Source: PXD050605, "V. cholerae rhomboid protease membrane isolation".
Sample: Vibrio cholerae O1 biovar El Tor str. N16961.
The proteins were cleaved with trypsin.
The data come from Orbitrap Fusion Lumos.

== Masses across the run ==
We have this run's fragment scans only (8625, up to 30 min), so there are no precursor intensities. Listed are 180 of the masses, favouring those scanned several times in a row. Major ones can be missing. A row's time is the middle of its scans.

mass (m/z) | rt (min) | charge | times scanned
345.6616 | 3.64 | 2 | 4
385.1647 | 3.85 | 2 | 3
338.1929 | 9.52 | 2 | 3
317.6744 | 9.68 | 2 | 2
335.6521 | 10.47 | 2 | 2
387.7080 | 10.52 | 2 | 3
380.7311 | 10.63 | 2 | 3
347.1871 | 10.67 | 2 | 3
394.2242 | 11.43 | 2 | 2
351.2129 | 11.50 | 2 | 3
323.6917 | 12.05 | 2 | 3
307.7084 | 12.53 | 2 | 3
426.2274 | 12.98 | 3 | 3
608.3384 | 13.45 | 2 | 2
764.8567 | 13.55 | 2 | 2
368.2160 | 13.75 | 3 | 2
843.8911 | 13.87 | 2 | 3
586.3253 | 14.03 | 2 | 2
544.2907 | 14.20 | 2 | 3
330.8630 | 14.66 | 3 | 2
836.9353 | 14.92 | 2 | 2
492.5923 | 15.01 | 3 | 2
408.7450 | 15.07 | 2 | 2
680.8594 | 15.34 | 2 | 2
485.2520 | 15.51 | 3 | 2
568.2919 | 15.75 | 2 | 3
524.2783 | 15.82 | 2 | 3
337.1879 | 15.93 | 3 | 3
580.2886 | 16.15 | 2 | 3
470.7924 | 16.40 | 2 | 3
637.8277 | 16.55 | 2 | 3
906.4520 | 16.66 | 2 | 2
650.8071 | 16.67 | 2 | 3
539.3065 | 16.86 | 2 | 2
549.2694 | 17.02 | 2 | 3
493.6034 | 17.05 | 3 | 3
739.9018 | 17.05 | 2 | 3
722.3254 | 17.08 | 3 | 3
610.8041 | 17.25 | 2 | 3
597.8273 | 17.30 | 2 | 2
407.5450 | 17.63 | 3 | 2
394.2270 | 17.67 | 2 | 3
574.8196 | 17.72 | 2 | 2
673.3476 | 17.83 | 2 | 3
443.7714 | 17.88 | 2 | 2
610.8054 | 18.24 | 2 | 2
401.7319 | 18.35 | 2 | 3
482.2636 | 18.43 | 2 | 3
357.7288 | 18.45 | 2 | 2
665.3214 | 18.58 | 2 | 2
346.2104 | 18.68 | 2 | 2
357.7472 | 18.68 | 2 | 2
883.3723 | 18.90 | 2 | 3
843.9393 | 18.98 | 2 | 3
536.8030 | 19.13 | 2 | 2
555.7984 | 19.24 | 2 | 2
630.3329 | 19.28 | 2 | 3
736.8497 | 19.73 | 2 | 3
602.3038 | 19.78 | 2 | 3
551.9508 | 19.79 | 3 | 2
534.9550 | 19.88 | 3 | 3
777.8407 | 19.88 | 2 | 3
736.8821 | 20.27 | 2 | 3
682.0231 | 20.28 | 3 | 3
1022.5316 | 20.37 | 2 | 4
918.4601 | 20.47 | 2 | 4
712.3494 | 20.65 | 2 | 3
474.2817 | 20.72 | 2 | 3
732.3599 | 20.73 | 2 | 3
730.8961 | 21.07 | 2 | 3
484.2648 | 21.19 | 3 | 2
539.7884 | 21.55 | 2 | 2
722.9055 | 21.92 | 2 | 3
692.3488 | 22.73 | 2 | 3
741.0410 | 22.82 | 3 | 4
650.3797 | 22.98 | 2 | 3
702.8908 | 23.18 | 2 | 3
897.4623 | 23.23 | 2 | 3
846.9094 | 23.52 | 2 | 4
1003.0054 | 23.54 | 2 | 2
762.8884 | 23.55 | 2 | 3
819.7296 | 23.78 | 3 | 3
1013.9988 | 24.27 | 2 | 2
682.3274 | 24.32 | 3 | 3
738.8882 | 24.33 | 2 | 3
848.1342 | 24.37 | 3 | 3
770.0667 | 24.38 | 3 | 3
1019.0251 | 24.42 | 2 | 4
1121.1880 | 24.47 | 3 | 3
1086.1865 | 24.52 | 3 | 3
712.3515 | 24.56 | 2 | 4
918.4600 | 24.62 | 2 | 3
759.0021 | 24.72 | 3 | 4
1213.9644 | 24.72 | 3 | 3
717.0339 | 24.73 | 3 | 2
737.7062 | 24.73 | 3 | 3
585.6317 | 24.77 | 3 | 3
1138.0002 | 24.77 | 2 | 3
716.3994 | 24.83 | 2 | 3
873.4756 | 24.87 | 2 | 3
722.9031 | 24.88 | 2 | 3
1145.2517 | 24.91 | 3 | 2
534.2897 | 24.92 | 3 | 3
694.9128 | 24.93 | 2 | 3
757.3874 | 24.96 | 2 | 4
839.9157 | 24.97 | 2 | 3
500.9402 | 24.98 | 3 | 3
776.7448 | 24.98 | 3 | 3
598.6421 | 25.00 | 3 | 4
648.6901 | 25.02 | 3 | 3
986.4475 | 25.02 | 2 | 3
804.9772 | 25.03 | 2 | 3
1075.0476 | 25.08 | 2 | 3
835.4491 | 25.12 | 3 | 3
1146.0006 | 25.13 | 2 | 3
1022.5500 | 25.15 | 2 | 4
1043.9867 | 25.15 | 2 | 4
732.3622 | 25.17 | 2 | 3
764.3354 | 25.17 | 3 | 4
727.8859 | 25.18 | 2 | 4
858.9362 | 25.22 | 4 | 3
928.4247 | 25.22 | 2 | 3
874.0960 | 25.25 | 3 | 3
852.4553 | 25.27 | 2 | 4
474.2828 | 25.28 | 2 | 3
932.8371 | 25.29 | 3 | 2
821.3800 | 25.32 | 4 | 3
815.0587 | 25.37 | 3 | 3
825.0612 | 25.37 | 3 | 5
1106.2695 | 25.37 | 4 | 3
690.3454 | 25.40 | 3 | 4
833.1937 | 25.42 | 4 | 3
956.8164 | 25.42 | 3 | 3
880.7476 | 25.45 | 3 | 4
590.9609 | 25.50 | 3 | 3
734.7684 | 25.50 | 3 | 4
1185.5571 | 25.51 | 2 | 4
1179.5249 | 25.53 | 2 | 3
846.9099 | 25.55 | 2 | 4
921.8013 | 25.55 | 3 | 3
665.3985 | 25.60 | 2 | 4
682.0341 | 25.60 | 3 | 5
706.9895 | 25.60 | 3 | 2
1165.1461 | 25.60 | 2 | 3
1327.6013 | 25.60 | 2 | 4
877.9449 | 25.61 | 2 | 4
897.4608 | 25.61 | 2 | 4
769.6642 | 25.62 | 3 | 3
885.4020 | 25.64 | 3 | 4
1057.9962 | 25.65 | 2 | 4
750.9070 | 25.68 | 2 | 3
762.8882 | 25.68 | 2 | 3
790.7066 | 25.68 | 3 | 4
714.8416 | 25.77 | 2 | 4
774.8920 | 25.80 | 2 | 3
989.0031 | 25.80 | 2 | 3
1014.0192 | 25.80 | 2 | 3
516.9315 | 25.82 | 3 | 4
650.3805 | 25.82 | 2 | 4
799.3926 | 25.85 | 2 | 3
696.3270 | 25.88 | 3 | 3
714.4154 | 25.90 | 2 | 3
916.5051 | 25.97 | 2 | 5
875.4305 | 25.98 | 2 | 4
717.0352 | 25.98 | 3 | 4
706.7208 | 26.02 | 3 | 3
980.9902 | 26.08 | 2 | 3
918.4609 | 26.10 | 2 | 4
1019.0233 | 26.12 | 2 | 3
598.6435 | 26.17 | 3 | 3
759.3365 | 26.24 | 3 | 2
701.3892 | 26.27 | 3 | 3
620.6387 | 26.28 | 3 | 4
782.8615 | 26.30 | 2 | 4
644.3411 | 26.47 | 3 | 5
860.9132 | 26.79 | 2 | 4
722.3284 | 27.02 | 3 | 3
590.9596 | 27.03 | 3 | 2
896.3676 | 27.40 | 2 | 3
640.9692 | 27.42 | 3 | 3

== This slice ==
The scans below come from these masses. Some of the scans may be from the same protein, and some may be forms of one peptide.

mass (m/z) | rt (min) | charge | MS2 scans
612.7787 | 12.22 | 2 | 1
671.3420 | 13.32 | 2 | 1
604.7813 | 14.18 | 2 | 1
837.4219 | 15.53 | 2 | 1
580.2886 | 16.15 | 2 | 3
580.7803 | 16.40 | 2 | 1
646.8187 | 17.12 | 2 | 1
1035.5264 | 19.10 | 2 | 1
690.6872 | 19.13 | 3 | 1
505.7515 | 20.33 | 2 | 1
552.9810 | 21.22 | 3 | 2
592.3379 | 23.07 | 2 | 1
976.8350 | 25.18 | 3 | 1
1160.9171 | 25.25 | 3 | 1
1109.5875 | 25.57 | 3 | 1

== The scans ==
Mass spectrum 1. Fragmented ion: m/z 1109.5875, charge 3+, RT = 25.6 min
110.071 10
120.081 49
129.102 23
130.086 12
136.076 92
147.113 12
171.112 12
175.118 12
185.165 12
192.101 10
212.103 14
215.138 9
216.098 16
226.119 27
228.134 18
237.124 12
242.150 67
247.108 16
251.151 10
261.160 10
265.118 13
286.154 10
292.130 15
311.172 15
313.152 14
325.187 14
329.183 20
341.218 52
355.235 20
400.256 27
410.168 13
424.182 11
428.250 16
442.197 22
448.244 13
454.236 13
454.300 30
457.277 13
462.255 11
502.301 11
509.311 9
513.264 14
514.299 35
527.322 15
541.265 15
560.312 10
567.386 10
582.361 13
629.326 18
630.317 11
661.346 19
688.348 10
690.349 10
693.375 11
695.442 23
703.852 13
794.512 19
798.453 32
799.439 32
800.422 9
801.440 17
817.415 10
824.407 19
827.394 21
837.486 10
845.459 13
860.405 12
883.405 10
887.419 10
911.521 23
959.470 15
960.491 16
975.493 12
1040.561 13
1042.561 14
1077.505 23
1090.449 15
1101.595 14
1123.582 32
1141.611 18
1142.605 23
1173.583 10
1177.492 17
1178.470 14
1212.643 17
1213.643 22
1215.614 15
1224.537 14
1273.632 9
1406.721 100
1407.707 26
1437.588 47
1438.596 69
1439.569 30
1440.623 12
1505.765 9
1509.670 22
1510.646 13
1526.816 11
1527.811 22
Best match: LQIFVAEPNIEGNFNISGGLATELGLNGGPGVK with an M+1 precursor 75%; or LQIFVAEPNIEGNFNISGGLATELGLN(deam)GGPGVK 10%; or another sequence or form 15%
The 1 Da shift has two readings: isotope or deamidation.
Protein: Flagellin A (flaA, P0C6C3)
Labelled peaks (first sequence): {"120.081": "imm F", "129.102": "y1-H2O", "130.086": "y1-NH3", "147.113": "y1", "212.103": "internal GGP", "228.134": "internal GGL", "242.150": "b2", "311.172": "internal GPGV", "325.187": "internal PNI", "355.235": "b3", "400.256": "y4", "457.277": "y5", "502.301": "b4", "514.299": "y6", "798.453": "y9", "801.440": "b7", "911.521": "y10", "1040.561": "y11", "1141.611": "y12", "1142.605": "y12 iso1", "1212.643": "y13", "1213.643": "y13 iso1", "1407.707": "b13-H2O", "1526.816": "y17", "1527.811": "y17 iso1"}

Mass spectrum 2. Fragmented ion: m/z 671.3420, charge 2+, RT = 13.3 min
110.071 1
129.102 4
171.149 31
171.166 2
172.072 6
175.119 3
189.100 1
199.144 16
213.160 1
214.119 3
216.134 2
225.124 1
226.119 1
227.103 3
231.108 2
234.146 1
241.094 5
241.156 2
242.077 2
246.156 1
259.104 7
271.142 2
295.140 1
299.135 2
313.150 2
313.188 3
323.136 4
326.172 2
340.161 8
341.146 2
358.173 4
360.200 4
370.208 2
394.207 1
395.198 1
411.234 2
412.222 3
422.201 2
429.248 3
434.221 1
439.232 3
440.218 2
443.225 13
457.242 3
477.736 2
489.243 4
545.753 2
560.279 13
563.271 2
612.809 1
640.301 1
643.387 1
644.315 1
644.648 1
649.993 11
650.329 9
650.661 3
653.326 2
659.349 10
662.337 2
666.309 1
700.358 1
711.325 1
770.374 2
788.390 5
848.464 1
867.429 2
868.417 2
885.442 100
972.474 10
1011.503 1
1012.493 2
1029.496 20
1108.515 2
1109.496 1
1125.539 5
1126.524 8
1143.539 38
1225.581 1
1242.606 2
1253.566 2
Best match: VVNGSPEVAENAR 99%
Protein: Stringent starvation protein A (VC_0576, Q9KUE5)
Labelled peaks: {"171.149": "a2", "172.072": "internal NG", "175.119": "y1", "199.144": "b2", "214.119": "internal VN", "227.103": "internal PE", "241.094": "internal NGS-H2O", "246.156": "y2", "259.104": "internal NGS", "271.142": "internal VNG", "313.188": "b3", "326.172": "internal PEV", "358.173": "internal VNGS", "360.200": "y3", "370.208": "b4", "429.248": "a5", "434.221": "y8-H2O²⁺", "439.232": "b5-H2O", "440.218": "b5-NH3", "443.225": "y8²⁺", "457.242": "b5", "477.736": "y9-H2O²⁺", "489.243": "y4", "560.279": "y5", "563.271": "y11-H2O²⁺", "659.349": "y6", "662.337": "precursor-H2O²⁺", "666.309": "b7-NH3", "770.374": "y7-H2O", "788.390": "y7", "867.429": "y8-H2O", "868.417": "y8-NH3", "885.442": "y8", "972.474": "y9", "1029.496": "y10", "1125.539": "y11-H2O", "1143.539": "y11", "1225.581": "y12-NH3", "1242.606": "y12"}

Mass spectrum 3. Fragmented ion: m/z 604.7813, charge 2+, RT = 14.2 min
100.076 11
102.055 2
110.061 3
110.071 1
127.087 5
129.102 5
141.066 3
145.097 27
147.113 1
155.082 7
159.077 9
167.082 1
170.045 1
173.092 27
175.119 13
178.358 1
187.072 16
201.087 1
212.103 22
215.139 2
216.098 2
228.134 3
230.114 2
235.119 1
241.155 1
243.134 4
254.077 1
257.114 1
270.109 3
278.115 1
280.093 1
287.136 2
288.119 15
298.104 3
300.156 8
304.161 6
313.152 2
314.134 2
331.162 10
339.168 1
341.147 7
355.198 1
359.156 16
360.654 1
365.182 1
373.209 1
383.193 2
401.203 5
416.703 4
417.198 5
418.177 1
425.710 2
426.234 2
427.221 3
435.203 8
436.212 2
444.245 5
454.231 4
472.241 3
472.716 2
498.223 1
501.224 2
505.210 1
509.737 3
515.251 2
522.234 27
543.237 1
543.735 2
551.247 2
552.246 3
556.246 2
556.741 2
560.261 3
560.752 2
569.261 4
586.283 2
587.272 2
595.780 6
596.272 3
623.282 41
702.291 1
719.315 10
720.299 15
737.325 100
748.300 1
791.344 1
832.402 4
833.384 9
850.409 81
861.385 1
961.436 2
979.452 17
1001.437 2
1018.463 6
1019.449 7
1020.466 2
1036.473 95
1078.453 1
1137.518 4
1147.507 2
Best match: ATGELNTSMER 99%
Protein: Flagellin A (flaA, P0C6C3)
Labelled peaks: {"102.055": "imm E", "141.066": "internal TG-H2O", "145.097": "a2", "155.082": "b2-H2O", "159.077": "internal TG", "173.092": "b2", "175.119": "y1", "187.072": "internal GE", "212.103": "b3-H2O", "215.139": "internal EL-CO", "216.098": "internal NT", "228.134": "internal LN", "230.114": "b3", "243.134": "internal EL", "270.109": "internal TGE-H2O", "287.136": "y2-NH3", "288.119": "internal TGE", "300.156": "internal GEL", "304.161": "y2", "331.162": "a4", "341.147": "b4-H2O", "359.156": "b4", "360.654": "y6-NH3²⁺", "401.203": "internal TGEL", "416.703": "y7-H2O²⁺", "418.177": "y3-NH3", "425.710": "y7²⁺", "435.203": "y3", "444.245": "a5", "454.231": "b5-H2O", "472.241": "b5", "505.210": "y4-NH3", "509.737": "y9-H2O²⁺", "522.234": "y4", "560.261": "y10-H2O²⁺", "560.752": "y10-NH3²⁺", "569.261": "y10²⁺", "586.283": "b6", "595.780": "precursor-H2O²⁺", "596.272": "precursor-NH3²⁺", "623.282": "y5", "719.315": "y6-H2O", "720.299": "y6-NH3", "737.325": "y6", "832.402": "y7-H2O", "833.384": "y7-NH3", "850.409": "y7", "961.436": "y8-H2O", "979.452": "y8", "1018.463": "y9-H2O", "1019.449": "y9-NH3", "1036.473": "y9", "1137.518": "y10"}

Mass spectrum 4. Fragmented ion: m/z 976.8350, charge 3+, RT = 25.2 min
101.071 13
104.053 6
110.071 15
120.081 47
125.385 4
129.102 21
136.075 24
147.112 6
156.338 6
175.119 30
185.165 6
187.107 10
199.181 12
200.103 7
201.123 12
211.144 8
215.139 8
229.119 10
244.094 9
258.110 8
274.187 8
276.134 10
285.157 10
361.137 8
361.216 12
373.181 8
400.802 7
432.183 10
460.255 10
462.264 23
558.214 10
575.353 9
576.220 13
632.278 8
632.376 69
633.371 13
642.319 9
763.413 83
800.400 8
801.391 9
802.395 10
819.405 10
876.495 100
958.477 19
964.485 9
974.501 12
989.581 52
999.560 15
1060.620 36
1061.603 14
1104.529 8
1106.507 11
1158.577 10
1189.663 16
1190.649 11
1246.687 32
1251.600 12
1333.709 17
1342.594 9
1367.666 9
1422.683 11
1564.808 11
Best match: LLNGSFGEASFQIGSSSGEAIIMGLTSVR 99%
Protein: Flagellin A (flaA, P0C6C3)
Labelled peaks: {"101.071": "imm Q", "104.053": "imm M", "120.081": "imm F", "175.119": "y1", "187.107": "internal SV", "199.181": "a2", "215.139": "internal LT", "258.110": "internal GEA", "274.187": "y2", "276.134": "internal FQ", "285.157": "internal LNG", "361.137": "internal SSGE", "361.216": "y3", "462.264": "y4", "575.353": "y5", "632.376": "y6", "763.413": "y7", "800.400": "b8-H2O", "876.495": "y8", "958.477": "b10-H2O", "989.581": "y9", "1060.620": "y10", "1106.507": "b11-NH3", "1189.663": "y11", "1246.687": "y12", "1251.600": "b12", "1333.709": "y13", "1564.808": "y16"}

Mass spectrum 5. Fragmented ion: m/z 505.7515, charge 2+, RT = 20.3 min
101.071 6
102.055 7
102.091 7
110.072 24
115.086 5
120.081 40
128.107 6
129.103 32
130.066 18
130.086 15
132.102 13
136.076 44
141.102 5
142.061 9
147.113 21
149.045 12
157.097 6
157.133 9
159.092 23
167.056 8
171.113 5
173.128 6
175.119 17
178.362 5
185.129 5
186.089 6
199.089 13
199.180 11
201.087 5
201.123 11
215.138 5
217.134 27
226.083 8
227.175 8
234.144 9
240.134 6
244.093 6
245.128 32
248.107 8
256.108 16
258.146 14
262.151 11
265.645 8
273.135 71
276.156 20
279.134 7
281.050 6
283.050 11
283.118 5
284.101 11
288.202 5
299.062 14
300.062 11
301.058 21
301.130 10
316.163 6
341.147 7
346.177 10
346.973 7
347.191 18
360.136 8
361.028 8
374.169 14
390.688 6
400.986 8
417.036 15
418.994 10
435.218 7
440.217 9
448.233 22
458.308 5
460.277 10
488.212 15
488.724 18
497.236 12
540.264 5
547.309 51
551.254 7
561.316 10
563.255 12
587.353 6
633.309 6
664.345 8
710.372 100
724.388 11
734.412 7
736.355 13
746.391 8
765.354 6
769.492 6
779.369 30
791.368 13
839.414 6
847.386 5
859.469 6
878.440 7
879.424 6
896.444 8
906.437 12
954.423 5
Best match: NWYSLAEK 99%
Protein: Stringent starvation protein A (VC_0576, Q9KUE5)
Labelled peaks: {"102.055": "imm E", "129.103": "y1-H2O", "130.086": "y1-NH3", "136.076": "imm Y", "147.113": "y1", "159.092": "imm W", "258.146": "y2-H2O", "265.645": "y5-NH3²⁺", "273.135": "a2", "276.156": "y2", "283.118": "b2-H2O", "284.101": "b2-NH3", "301.130": "b2", "347.191": "y3", "440.217": "y7-NH3²⁺", "460.277": "y4", "497.236": "precursor-NH3²⁺", "547.309": "y5", "710.372": "y6", "878.440": "y7-H2O", "879.424": "y7-NH3", "896.444": "y7"}

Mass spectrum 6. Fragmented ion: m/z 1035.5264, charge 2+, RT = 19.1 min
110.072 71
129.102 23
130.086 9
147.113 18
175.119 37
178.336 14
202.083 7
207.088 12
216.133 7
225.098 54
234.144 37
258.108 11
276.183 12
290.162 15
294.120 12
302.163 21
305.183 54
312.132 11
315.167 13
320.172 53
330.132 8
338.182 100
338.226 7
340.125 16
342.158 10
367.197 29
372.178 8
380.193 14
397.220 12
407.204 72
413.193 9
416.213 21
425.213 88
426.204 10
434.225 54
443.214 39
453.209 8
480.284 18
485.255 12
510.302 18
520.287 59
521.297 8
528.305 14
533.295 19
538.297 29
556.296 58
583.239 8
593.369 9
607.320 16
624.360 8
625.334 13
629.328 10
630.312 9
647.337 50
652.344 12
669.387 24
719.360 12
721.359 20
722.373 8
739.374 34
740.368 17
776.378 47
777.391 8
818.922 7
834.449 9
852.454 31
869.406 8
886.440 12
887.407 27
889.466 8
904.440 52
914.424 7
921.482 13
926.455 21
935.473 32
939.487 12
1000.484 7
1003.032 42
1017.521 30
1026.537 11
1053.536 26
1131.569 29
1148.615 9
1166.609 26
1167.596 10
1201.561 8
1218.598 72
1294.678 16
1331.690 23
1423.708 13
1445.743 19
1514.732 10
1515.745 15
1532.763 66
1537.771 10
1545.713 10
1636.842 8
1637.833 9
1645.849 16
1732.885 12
Best match: LSHSISNLSNIQENVEASK 99%
Protein: Flagellin A (flaA, P0C6C3)
Labelled peaks: {"110.072": "imm H", "129.102": "y1-H2O", "130.086": "y1-NH3", "147.113": "y1", "202.083": "internal SN", "207.088": "internal SH-H2O", "216.133": "y2-H2O", "225.098": "internal SH", "234.144": "y2", "258.108": "internal QE", "294.120": "internal SHS-H2O", "305.183": "y3", "312.132": "internal SHS", "315.167": "internal ISN", "320.172": "b3-H2O", "338.182": "b3", "397.220": "a4", "407.204": "b4-H2O", "416.213": "y4-H2O", "425.213": "b4", "434.225": "y4", "510.302": "a5", "520.287": "b5-H2O", "533.295": "y5", "538.297": "b5", "607.320": "b6-H2O", "625.334": "b6", "629.328": "y6-H2O", "630.312": "y6-NH3", "647.337": "y6", "721.359": "b7-H2O", "739.374": "b7", "776.378": "y7", "818.922": "b15²⁺", "834.449": "b8-H2O", "852.454": "b8", "886.440": "y8-H2O", "887.407": "y8-NH3", "904.440": "y8", "921.482": "b9-H2O", "926.455": "y17-H2O²⁺", "935.473": "y17²⁺", "939.487": "b9", "1000.484": "y9-NH3", "1017.521": "y9", "1026.537": "precursor-H2O²⁺", "1053.536": "b10", "1131.569": "y10", "1148.615": "b11-H2O", "1166.609": "b11", "1201.561": "y11-NH3", "1218.598": "y11", "1294.678": "b12", "1331.690": "y12", "1423.708": "b13", "1445.743": "y13", "1514.732": "y14-H2O", "1515.745": "y14-NH3", "1532.763": "y14", "1537.771": "b14", "1636.842": "b15", "1637.833": "b15 iso1", "1645.849": "y15", "1732.885": "y16"}

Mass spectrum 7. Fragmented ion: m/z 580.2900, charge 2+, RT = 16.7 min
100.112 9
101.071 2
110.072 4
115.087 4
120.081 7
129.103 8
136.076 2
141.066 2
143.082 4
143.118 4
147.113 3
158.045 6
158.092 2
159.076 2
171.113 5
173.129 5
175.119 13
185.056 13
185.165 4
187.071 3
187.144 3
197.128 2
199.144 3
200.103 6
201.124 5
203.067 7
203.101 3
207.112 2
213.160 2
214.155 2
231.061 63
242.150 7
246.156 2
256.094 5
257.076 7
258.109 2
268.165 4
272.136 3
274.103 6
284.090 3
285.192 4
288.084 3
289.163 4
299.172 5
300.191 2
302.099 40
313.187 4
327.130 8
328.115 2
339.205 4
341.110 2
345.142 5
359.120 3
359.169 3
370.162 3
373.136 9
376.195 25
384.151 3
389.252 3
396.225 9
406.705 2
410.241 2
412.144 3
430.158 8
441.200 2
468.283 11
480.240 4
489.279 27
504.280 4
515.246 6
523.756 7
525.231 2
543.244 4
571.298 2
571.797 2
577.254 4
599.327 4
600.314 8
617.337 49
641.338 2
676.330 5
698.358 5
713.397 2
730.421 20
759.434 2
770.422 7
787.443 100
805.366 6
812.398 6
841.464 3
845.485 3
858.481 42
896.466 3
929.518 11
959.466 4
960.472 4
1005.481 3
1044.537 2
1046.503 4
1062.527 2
Best match: DDAAGLQISNR 99%
Protein: Flagellin A (flaA, P0C6C3) (or a close relative)
Labelled peaks: {"101.071": "imm Q", "115.087": "internal AA-CO", "143.082": "internal AA", "143.118": "internal GL-CO", "158.092": "y1-NH3", "159.076": "internal DA-CO", "171.113": "internal GL", "173.129": "internal IS-CO", "175.119": "y1", "187.071": "internal DA", "200.103": "internal AAG", "201.124": "internal IS", "203.067": "a2", "214.155": "internal LQ-CO", "231.061": "b2", "242.150": "internal LQ", "258.109": "internal DAA", "272.136": "y2-NH3", "274.103": "a3", "284.090": "b3-H2O", "289.163": "y2", "299.172": "internal GLQ", "302.099": "b3", "313.187": "internal AAGL", "345.142": "a4", "359.169": "y3-NH3", "373.136": "b4", "376.195": "y3", "412.144": "b5-H2O", "430.158": "b5", "489.279": "y4", "515.246": "a6", "525.231": "b6-H2O", "543.244": "b6", "599.327": "y5-H2O", "600.314": "y5-NH3", "617.337": "y5", "713.397": "y6-NH3", "730.421": "y6", "770.422": "y7-NH3", "787.443": "y7", "858.481": "y8", "929.518": "y9", "1044.537": "y10"}

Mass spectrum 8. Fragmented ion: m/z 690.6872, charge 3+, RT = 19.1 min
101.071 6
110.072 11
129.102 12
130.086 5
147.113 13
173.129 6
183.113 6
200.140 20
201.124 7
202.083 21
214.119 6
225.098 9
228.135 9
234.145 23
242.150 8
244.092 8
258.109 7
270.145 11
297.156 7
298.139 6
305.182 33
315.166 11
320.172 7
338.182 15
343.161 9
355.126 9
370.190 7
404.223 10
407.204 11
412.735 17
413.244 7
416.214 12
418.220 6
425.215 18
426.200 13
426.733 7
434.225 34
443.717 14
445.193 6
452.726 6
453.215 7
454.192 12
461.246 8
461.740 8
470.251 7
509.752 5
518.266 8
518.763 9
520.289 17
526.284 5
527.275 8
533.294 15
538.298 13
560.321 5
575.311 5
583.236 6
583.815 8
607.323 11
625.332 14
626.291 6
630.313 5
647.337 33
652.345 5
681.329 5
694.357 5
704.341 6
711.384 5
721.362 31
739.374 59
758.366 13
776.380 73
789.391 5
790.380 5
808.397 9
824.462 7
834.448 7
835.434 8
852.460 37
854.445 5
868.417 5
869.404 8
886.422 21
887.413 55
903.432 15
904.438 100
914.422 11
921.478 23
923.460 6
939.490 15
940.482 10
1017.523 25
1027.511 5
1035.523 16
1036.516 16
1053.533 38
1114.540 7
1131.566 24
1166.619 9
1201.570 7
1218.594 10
Same neutral mass as scan 6, in a different charge state and at about the same time. Recurring here: scan 6's y4, y5, y6, y7, y8, y9, y10 and y11.
Best match: LSHSISNLSNIQENVEASK 99%
Protein: Flagellin A (flaA, P0C6C3)
Labelled peaks: {"101.071": "imm Q", "110.072": "imm H", "129.102": "y1-H2O", "130.086": "y1-NH3", "147.113": "y1", "173.129": "a2", "183.113": "b2-H2O", "200.140": "internal NL-CO", "201.124": "b2", "202.083": "internal SN", "214.119": "internal NV", "225.098": "internal SH", "228.135": "internal NL", "234.145": "y2", "242.150": "internal IQ", "244.092": "internal EN", "258.109": "internal QE", "305.182": "y3", "315.166": "y6-H2O²⁺", "320.172": "b3-H2O", "338.182": "b3", "343.161": "internal ENV", "370.190": "b7²⁺", "407.204": "b4-H2O", "416.214": "y4-H2O", "418.220": "b8-NH3²⁺", "425.215": "b4", "426.733": "b8²⁺", "434.225": "y4", "443.717": "y8-H2O²⁺", "452.726": "y8²⁺", "461.246": "b9-H2O²⁺", "461.740": "b9-NH3²⁺", "470.251": "b9²⁺", "518.266": "b10-H2O²⁺", "518.763": "b10-NH3²⁺", "520.289": "b5-H2O", "527.275": "b10²⁺", "533.294": "y5", "538.298": "b5", "583.815": "b11²⁺", "607.323": "b6-H2O", "625.332": "b6", "630.313": "y6-NH3", "647.337": "y6", "711.384": "a7", "721.362": "b7-H2O", "739.374": "b7", "758.366": "y7-H2O", "776.380": "y7", "824.462": "a8", "834.448": "b8-H2O", "835.434": "b8-NH3", "852.460": "b8", "886.422": "y8-H2O", "887.413": "y8-NH3", "904.438": "y8", "921.478": "b9-H2O", "939.490": "b9", "1017.523": "y9", "1035.523": "b10-H2O", "1036.516": "b10-NH3", "1053.533": "b10", "1114.540": "y10-NH3", "1131.566": "y10", "1166.619": "b11", "1201.570": "y11-NH3", "1218.594": "y11"}

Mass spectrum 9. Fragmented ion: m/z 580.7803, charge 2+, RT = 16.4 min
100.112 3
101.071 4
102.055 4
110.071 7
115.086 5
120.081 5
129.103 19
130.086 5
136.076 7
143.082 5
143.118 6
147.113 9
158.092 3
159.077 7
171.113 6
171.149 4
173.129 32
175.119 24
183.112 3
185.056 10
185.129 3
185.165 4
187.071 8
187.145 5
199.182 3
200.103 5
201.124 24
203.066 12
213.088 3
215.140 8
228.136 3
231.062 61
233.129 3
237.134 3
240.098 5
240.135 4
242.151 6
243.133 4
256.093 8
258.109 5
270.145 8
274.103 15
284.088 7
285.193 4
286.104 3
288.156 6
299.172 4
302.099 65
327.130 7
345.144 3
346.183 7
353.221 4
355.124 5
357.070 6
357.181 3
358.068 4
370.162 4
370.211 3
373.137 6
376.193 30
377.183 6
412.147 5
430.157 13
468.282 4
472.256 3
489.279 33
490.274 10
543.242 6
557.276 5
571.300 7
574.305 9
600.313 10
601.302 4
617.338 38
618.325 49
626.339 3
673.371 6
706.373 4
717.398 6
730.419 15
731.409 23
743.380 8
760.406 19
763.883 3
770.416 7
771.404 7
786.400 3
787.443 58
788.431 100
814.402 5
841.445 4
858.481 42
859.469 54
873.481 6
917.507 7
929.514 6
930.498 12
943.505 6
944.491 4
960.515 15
Relative to scan 7, the neutral mass is about 0.98 Da heavier. Recurring here: scan 7's b2, b3, b4, b5, b6, y1, y3 and y4. Moved by the same mass: that scan's y5 to 618.325, y6 to 731.409, y7 to 788.431, y8 to 859.469, y9 to 930.498.
Best match: DDAAGLQ(deam)ISNR 98%
Protein: Flagellin A (flaA, P0C6C3) (or a close relative)
Labelled peaks: {"115.086": "internal AA-CO", "143.082": "internal AA", "143.118": "internal GL-CO", "158.092": "y1-NH3", "159.077": "internal DA-CO", "171.113": "internal GL", "173.129": "internal IS-CO", "175.119": "y1", "183.112": "internal IS-H2O", "187.071": "internal DA", "200.103": "internal AAG", "201.124": "internal IS", "203.066": "a2", "215.140": "internal LQ(deam)-CO", "231.062": "b2", "242.151": "internal AGL", "243.133": "internal LQ(deam)", "258.109": "internal DAA", "274.103": "a3", "284.088": "b3-H2O", "302.099": "b3", "355.124": "b4-H2O", "373.137": "b4", "376.193": "y3", "412.147": "b5-H2O", "430.157": "b5", "472.256": "y4-NH3", "489.279": "y4", "543.242": "b6", "600.313": "y5-H2O", "601.302": "y5-NH3", "618.325": "y5", "731.409": "y6", "770.416": "y7-H2O", "771.404": "y7-NH3", "788.431": "y7", "841.445": "y8-H2O", "859.469": "y8", "930.498": "y9"}

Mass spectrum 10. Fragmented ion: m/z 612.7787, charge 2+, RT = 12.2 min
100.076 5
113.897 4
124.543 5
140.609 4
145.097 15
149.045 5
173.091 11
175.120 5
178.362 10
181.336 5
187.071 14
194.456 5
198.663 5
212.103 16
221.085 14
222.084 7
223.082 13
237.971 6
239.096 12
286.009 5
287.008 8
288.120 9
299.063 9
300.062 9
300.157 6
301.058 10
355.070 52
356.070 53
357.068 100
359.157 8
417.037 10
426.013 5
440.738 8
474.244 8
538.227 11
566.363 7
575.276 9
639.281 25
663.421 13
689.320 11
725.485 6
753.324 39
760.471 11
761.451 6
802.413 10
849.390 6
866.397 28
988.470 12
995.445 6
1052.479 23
Compared with scan 3, the neutral mass is about 15.99 Da heavier. Recurring here: that scan's b2, b4 and y1. Moved by the same mass: that scan's y4 to 538.227, y5 to 639.281, y6 to 753.324, y7 to 866.397, y8 to 995.445.
Best match: ATGELNTSM(ox)ER 99%
Protein: Flagellin A (flaA, P0C6C3)
Labelled peaks: {"145.097": "a2", "173.091": "b2", "175.120": "y1", "212.103": "b3-H2O", "288.120": "internal TGE", "300.157": "internal GEL", "359.157": "b4", "538.227": "y4", "575.276": "y5-CH4SO", "639.281": "y5", "689.320": "y6-CH4SO", "753.324": "y6", "849.390": "y7-NH3", "866.397": "y7", "988.470": "y9-CH4SO", "995.445": "y8", "1052.479": "y9"}

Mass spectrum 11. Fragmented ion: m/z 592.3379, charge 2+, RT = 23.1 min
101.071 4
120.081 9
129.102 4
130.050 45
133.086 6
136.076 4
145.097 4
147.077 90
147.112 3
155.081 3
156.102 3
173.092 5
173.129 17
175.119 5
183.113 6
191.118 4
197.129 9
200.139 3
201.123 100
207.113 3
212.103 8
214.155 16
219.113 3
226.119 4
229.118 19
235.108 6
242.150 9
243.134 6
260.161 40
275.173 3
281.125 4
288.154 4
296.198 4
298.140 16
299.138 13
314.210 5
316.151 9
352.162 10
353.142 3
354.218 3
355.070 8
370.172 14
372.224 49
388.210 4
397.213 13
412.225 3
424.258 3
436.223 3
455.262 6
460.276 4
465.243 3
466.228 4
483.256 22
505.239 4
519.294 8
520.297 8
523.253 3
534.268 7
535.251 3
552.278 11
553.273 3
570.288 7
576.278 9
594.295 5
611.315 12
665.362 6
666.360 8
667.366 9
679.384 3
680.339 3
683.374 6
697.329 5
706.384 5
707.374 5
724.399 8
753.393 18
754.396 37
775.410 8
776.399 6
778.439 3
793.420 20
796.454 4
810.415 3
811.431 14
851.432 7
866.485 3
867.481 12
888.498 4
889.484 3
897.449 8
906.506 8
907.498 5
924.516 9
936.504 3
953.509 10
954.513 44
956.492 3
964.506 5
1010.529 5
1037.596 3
Best match: QLPNSAISLLQ 99%
Protein: Flagellin A (flaA, P0C6C3)
Labelled peaks: {"101.071": "a1", "130.050": "y1-NH3", "147.077": "y1", "214.155": "a2", "242.150": "b2", "243.134": "y2-NH3", "260.161": "y2", "281.125": "internal PNS-H2O", "296.198": "internal ISL-H2O", "299.138": "internal PNS", "314.210": "internal ISL", "370.172": "internal PNSA", "436.223": "b4-NH3", "460.276": "y4", "483.256": "internal PNSAI", "523.253": "b5-NH3", "570.288": "internal PNSAIS", "611.315": "b6", "706.384": "b7-H2O", "707.374": "b7-NH3", "724.399": "b7", "793.420": "b8-H2O", "811.431": "b8", "906.506": "b9-H2O", "924.516": "b9", "1037.596": "b10"}
Further peaks fit a co-eluting peptide: DISLSFFPGAK [z=2] - y1 147.112, b2 229.118, y3 275.173, b3 316.151, y4 372.224, y5 519.294, y6 666.360, y7 753.393, y9 953.509

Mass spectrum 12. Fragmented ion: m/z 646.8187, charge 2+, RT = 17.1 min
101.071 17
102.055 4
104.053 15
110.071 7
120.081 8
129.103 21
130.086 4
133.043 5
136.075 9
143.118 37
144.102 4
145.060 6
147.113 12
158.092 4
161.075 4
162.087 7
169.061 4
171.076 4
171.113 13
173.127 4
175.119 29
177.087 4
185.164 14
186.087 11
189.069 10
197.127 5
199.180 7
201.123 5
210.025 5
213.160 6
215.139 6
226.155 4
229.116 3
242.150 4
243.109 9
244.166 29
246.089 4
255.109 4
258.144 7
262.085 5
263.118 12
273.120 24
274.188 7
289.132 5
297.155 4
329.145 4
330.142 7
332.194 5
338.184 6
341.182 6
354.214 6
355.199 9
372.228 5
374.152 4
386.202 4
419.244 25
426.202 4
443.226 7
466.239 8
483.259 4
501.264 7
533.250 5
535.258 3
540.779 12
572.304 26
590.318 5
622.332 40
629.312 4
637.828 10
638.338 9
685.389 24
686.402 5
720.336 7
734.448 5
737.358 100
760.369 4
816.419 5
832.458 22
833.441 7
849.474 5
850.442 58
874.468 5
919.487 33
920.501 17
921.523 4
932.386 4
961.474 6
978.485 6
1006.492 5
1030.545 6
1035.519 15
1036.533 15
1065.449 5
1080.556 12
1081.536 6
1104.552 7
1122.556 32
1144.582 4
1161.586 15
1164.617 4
Best match: MGGQSFIAEQPK 99%
Protein: Flagellin A (flaA, P0C6C3)
Labelled peaks: {"101.071": "imm Q", "102.055": "imm E", "104.053": "imm M", "120.081": "imm F", "129.103": "y1-H2O", "130.086": "y1-NH3", "147.113": "y1", "161.075": "a2", "189.069": "b2", "226.155": "y2-H2O", "243.109": "internal GGQ", "244.166": "y2", "246.089": "b3", "255.109": "internal GQS-H2O", "273.120": "internal GQS", "329.145": "internal AEQ", "330.142": "internal GGQS", "332.194": "internal FIA", "354.214": "y3-H2O", "355.199": "y3-NH3", "372.228": "y3", "374.152": "b4", "483.259": "y4-H2O", "501.264": "y4", "572.304": "y5", "685.389": "y6", "832.458": "y7", "919.487": "y8", "1104.552": "y10", "1161.586": "y11"}

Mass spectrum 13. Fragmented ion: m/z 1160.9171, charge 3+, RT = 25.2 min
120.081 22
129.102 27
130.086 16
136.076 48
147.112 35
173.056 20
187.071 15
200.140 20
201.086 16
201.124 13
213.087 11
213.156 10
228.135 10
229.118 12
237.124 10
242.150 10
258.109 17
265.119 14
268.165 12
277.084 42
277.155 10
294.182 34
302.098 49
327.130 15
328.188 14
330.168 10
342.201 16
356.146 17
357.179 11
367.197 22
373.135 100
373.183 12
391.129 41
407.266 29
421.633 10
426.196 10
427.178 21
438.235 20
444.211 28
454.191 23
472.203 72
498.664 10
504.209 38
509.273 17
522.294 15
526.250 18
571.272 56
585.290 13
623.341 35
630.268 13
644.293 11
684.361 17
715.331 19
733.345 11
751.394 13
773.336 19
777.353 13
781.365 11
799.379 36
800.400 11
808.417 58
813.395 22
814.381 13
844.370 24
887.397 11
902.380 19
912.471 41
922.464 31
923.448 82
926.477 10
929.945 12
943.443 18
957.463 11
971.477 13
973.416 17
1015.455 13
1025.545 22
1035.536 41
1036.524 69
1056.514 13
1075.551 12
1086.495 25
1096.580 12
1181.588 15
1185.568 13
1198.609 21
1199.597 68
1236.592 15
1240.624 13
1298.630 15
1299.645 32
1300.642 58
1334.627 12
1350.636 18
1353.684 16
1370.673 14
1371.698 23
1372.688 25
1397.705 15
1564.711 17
Best match: DGEAVVLDIIAKDGDDIEELATYINGQTDLFK 99%
Protein: Flagellin A (flaA, P0C6C3)
Labelled peaks: {"120.081": "imm F", "129.102": "y1-H2O", "130.086": "y1-NH3", "136.076": "imm Y", "147.112": "y1", "173.056": "b2", "187.071": "internal GE", "200.140": "internal AK", "201.086": "internal EA", "201.124": "internal LD-CO", "228.135": "internal IN", "229.118": "internal LD", "237.124": "internal TY-CO", "258.109": "internal GEA", "265.119": "internal TY", "277.155": "y2-NH3", "294.182": "y2", "302.098": "b3", "328.188": "internal VLD", "330.168": "internal TDL", "342.201": "internal LDI", "357.179": "internal GEAV", "367.197": "y6-H2O²⁺", "373.135": "b4", "407.266": "y3", "444.211": "a5", "454.191": "b5-H2O", "472.203": "b5", "509.273": "y9-H2O²⁺", "522.294": "y4", "571.272": "b6", "623.341": "y5", "684.361": "b7", "751.394": "y6", "781.365": "b8-H2O", "799.379": "b8", "808.417": "y7", "912.471": "b9", "922.464": "y8", "1025.545": "b10", "1035.536": "y9", "1096.580": "b11", "1181.588": "y10-NH3", "1198.609": "y10", "1299.645": "y11", "1353.684": "y12-NH3", "1370.673": "y12"}

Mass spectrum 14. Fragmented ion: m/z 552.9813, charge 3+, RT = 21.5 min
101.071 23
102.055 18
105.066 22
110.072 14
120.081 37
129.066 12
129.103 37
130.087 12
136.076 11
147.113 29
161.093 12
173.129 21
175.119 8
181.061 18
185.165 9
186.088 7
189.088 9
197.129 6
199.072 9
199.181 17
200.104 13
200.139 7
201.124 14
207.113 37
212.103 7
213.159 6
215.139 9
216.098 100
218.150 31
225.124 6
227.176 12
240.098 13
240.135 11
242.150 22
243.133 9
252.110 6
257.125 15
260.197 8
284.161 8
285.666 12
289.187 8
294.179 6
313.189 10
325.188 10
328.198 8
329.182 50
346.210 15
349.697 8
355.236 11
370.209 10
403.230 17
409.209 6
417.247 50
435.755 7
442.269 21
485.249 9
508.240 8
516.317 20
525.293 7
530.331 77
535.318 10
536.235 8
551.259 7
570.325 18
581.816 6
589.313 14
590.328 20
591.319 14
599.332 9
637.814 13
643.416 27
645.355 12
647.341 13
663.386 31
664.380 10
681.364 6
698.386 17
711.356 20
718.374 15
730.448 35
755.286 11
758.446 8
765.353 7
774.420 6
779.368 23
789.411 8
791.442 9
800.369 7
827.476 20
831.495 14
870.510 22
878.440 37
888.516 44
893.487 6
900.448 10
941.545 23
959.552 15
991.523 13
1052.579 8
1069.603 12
Best match: SQILQQAGTSILAQAK 99%
Protein: Flagellin A (flaA, P0C6C3)
Labelled peaks: {"101.071": "imm Q", "129.066": "internal AG", "129.103": "y1-H2O", "130.087": "y1-NH3", "147.113": "y1", "161.093": "internal TS-CO", "189.088": "internal TS", "199.072": "b2-NH3", "199.181": "internal IL-CO", "200.104": "internal QA", "200.139": "y2-H2O", "201.124": "y2-NH3", "216.098": "b2", "218.150": "y2", "227.176": "internal IL", "242.150": "internal QI", "257.125": "internal QQ", "313.189": "internal LAQ", "328.198": "y3-H2O", "329.182": "b3", "346.210": "y3", "355.236": "internal QIL", "370.209": "internal LQQ", "417.247": "y4", "435.755": "y9-H2O²⁺", "442.269": "b4", "530.331": "y5", "570.325": "b5", "599.332": "y12-H2O²⁺", "643.416": "y6", "681.364": "b6-NH3", "698.386": "b6", "730.448": "y7", "831.495": "y8", "870.510": "y9-H2O", "888.516": "y9", "941.545": "y10-H2O", "959.552": "y10", "1069.603": "y11-H2O"}

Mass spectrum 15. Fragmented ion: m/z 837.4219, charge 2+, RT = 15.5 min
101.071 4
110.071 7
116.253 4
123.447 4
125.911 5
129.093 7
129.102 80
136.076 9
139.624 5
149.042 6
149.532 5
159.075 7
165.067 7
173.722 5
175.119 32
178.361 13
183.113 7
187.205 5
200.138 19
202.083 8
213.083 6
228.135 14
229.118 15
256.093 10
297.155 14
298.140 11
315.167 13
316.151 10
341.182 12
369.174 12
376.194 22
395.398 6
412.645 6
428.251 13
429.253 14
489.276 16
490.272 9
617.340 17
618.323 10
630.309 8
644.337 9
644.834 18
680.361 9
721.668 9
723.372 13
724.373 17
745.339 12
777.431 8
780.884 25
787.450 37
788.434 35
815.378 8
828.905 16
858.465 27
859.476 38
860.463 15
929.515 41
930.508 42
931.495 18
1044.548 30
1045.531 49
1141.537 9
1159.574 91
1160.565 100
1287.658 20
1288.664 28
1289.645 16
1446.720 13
Relative to scan 9, the neutral mass is about 513.28 Da heavier. Shared peaks include that scan's y1, y3 and y4.
Best match: IN(deam)SAKDDAAGLQISNR 90%
Protein: Flagellin A (flaA, P0C6C3) (or a close relative)
Labelled peaks: {"101.071": "imm Q", "175.119": "y1", "229.118": "b2", "298.140": "b3-H2O", "315.167": "internal AKD", "316.151": "b3", "369.174": "b4-H2O", "376.194": "y3", "489.276": "y4", "617.340": "y5", "630.309": "b6", "644.337": "y12²⁺", "723.372": "y14²⁺", "745.339": "b7", "780.884": "y15²⁺", "787.450": "y7", "828.905": "precursor-NH3²⁺", "929.515": "y9", "1044.548": "y10", "1159.574": "y11", "1287.658": "y12", "1288.664": "y12 iso1"}

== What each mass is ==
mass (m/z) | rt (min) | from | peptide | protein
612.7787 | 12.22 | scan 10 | ATGELNTSM(ox)ER | flaA
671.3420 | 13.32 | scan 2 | VVNGSPEVAENAR | Stringent starvation protein A (Q9KUE5)
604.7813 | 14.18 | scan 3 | ATGELNTSMER | flaA
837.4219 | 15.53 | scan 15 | IN(deam)SAKDDAAGLQISNR | flaA (or a close relative)
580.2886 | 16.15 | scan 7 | DDAAGLQISNR | flaA (or a close relative)
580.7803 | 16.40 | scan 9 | DDAAGLQ(deam)ISNR | flaA (or a close relative)
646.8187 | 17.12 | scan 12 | MGGQSFIAEQPK | flaA
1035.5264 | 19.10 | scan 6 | LSHSISNLSNIQENVEASK | flaA
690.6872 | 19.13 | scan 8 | LSHSISNLSNIQENVEASK | flaA
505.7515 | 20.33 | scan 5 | NWYSLAEK | Stringent starvation protein A (Q9KUE5)
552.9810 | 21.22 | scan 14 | SQILQQAGTSILAQAK | flaA
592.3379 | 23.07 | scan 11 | QLPNSAISLLQ | flaA
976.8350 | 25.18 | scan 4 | LLNGSFGEASFQIGSSSGEAIIMGLTSVR | flaA
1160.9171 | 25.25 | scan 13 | DGEAVVLDIIAKDGDDIEELATYINGQTDLFK | flaA
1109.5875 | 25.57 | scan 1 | LQIFVAEPNIEGNFNISGGLATELGLNGGPGVK with an M+1 precursor (uncertain) | flaA

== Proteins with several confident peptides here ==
- Scans 1, 3, 4, 6, 7, 8, 9, 10, 11, 12, 13, 14 and 15: 10 peptides of Flagellin A (flaA, P0C6C3). These scans cover residues 21-31, 38-53, 137-165, 171-182, 203-234, 243-275, 317-335 and 353-379 of its 379 residues. 2 of the peptides could also come from a close relative.
- Scans 2 and 5: 2 peptides of Stringent starvation protein A (VC_0576, Q9KUE5). These scans cover residues 109-129 of its 211 residues.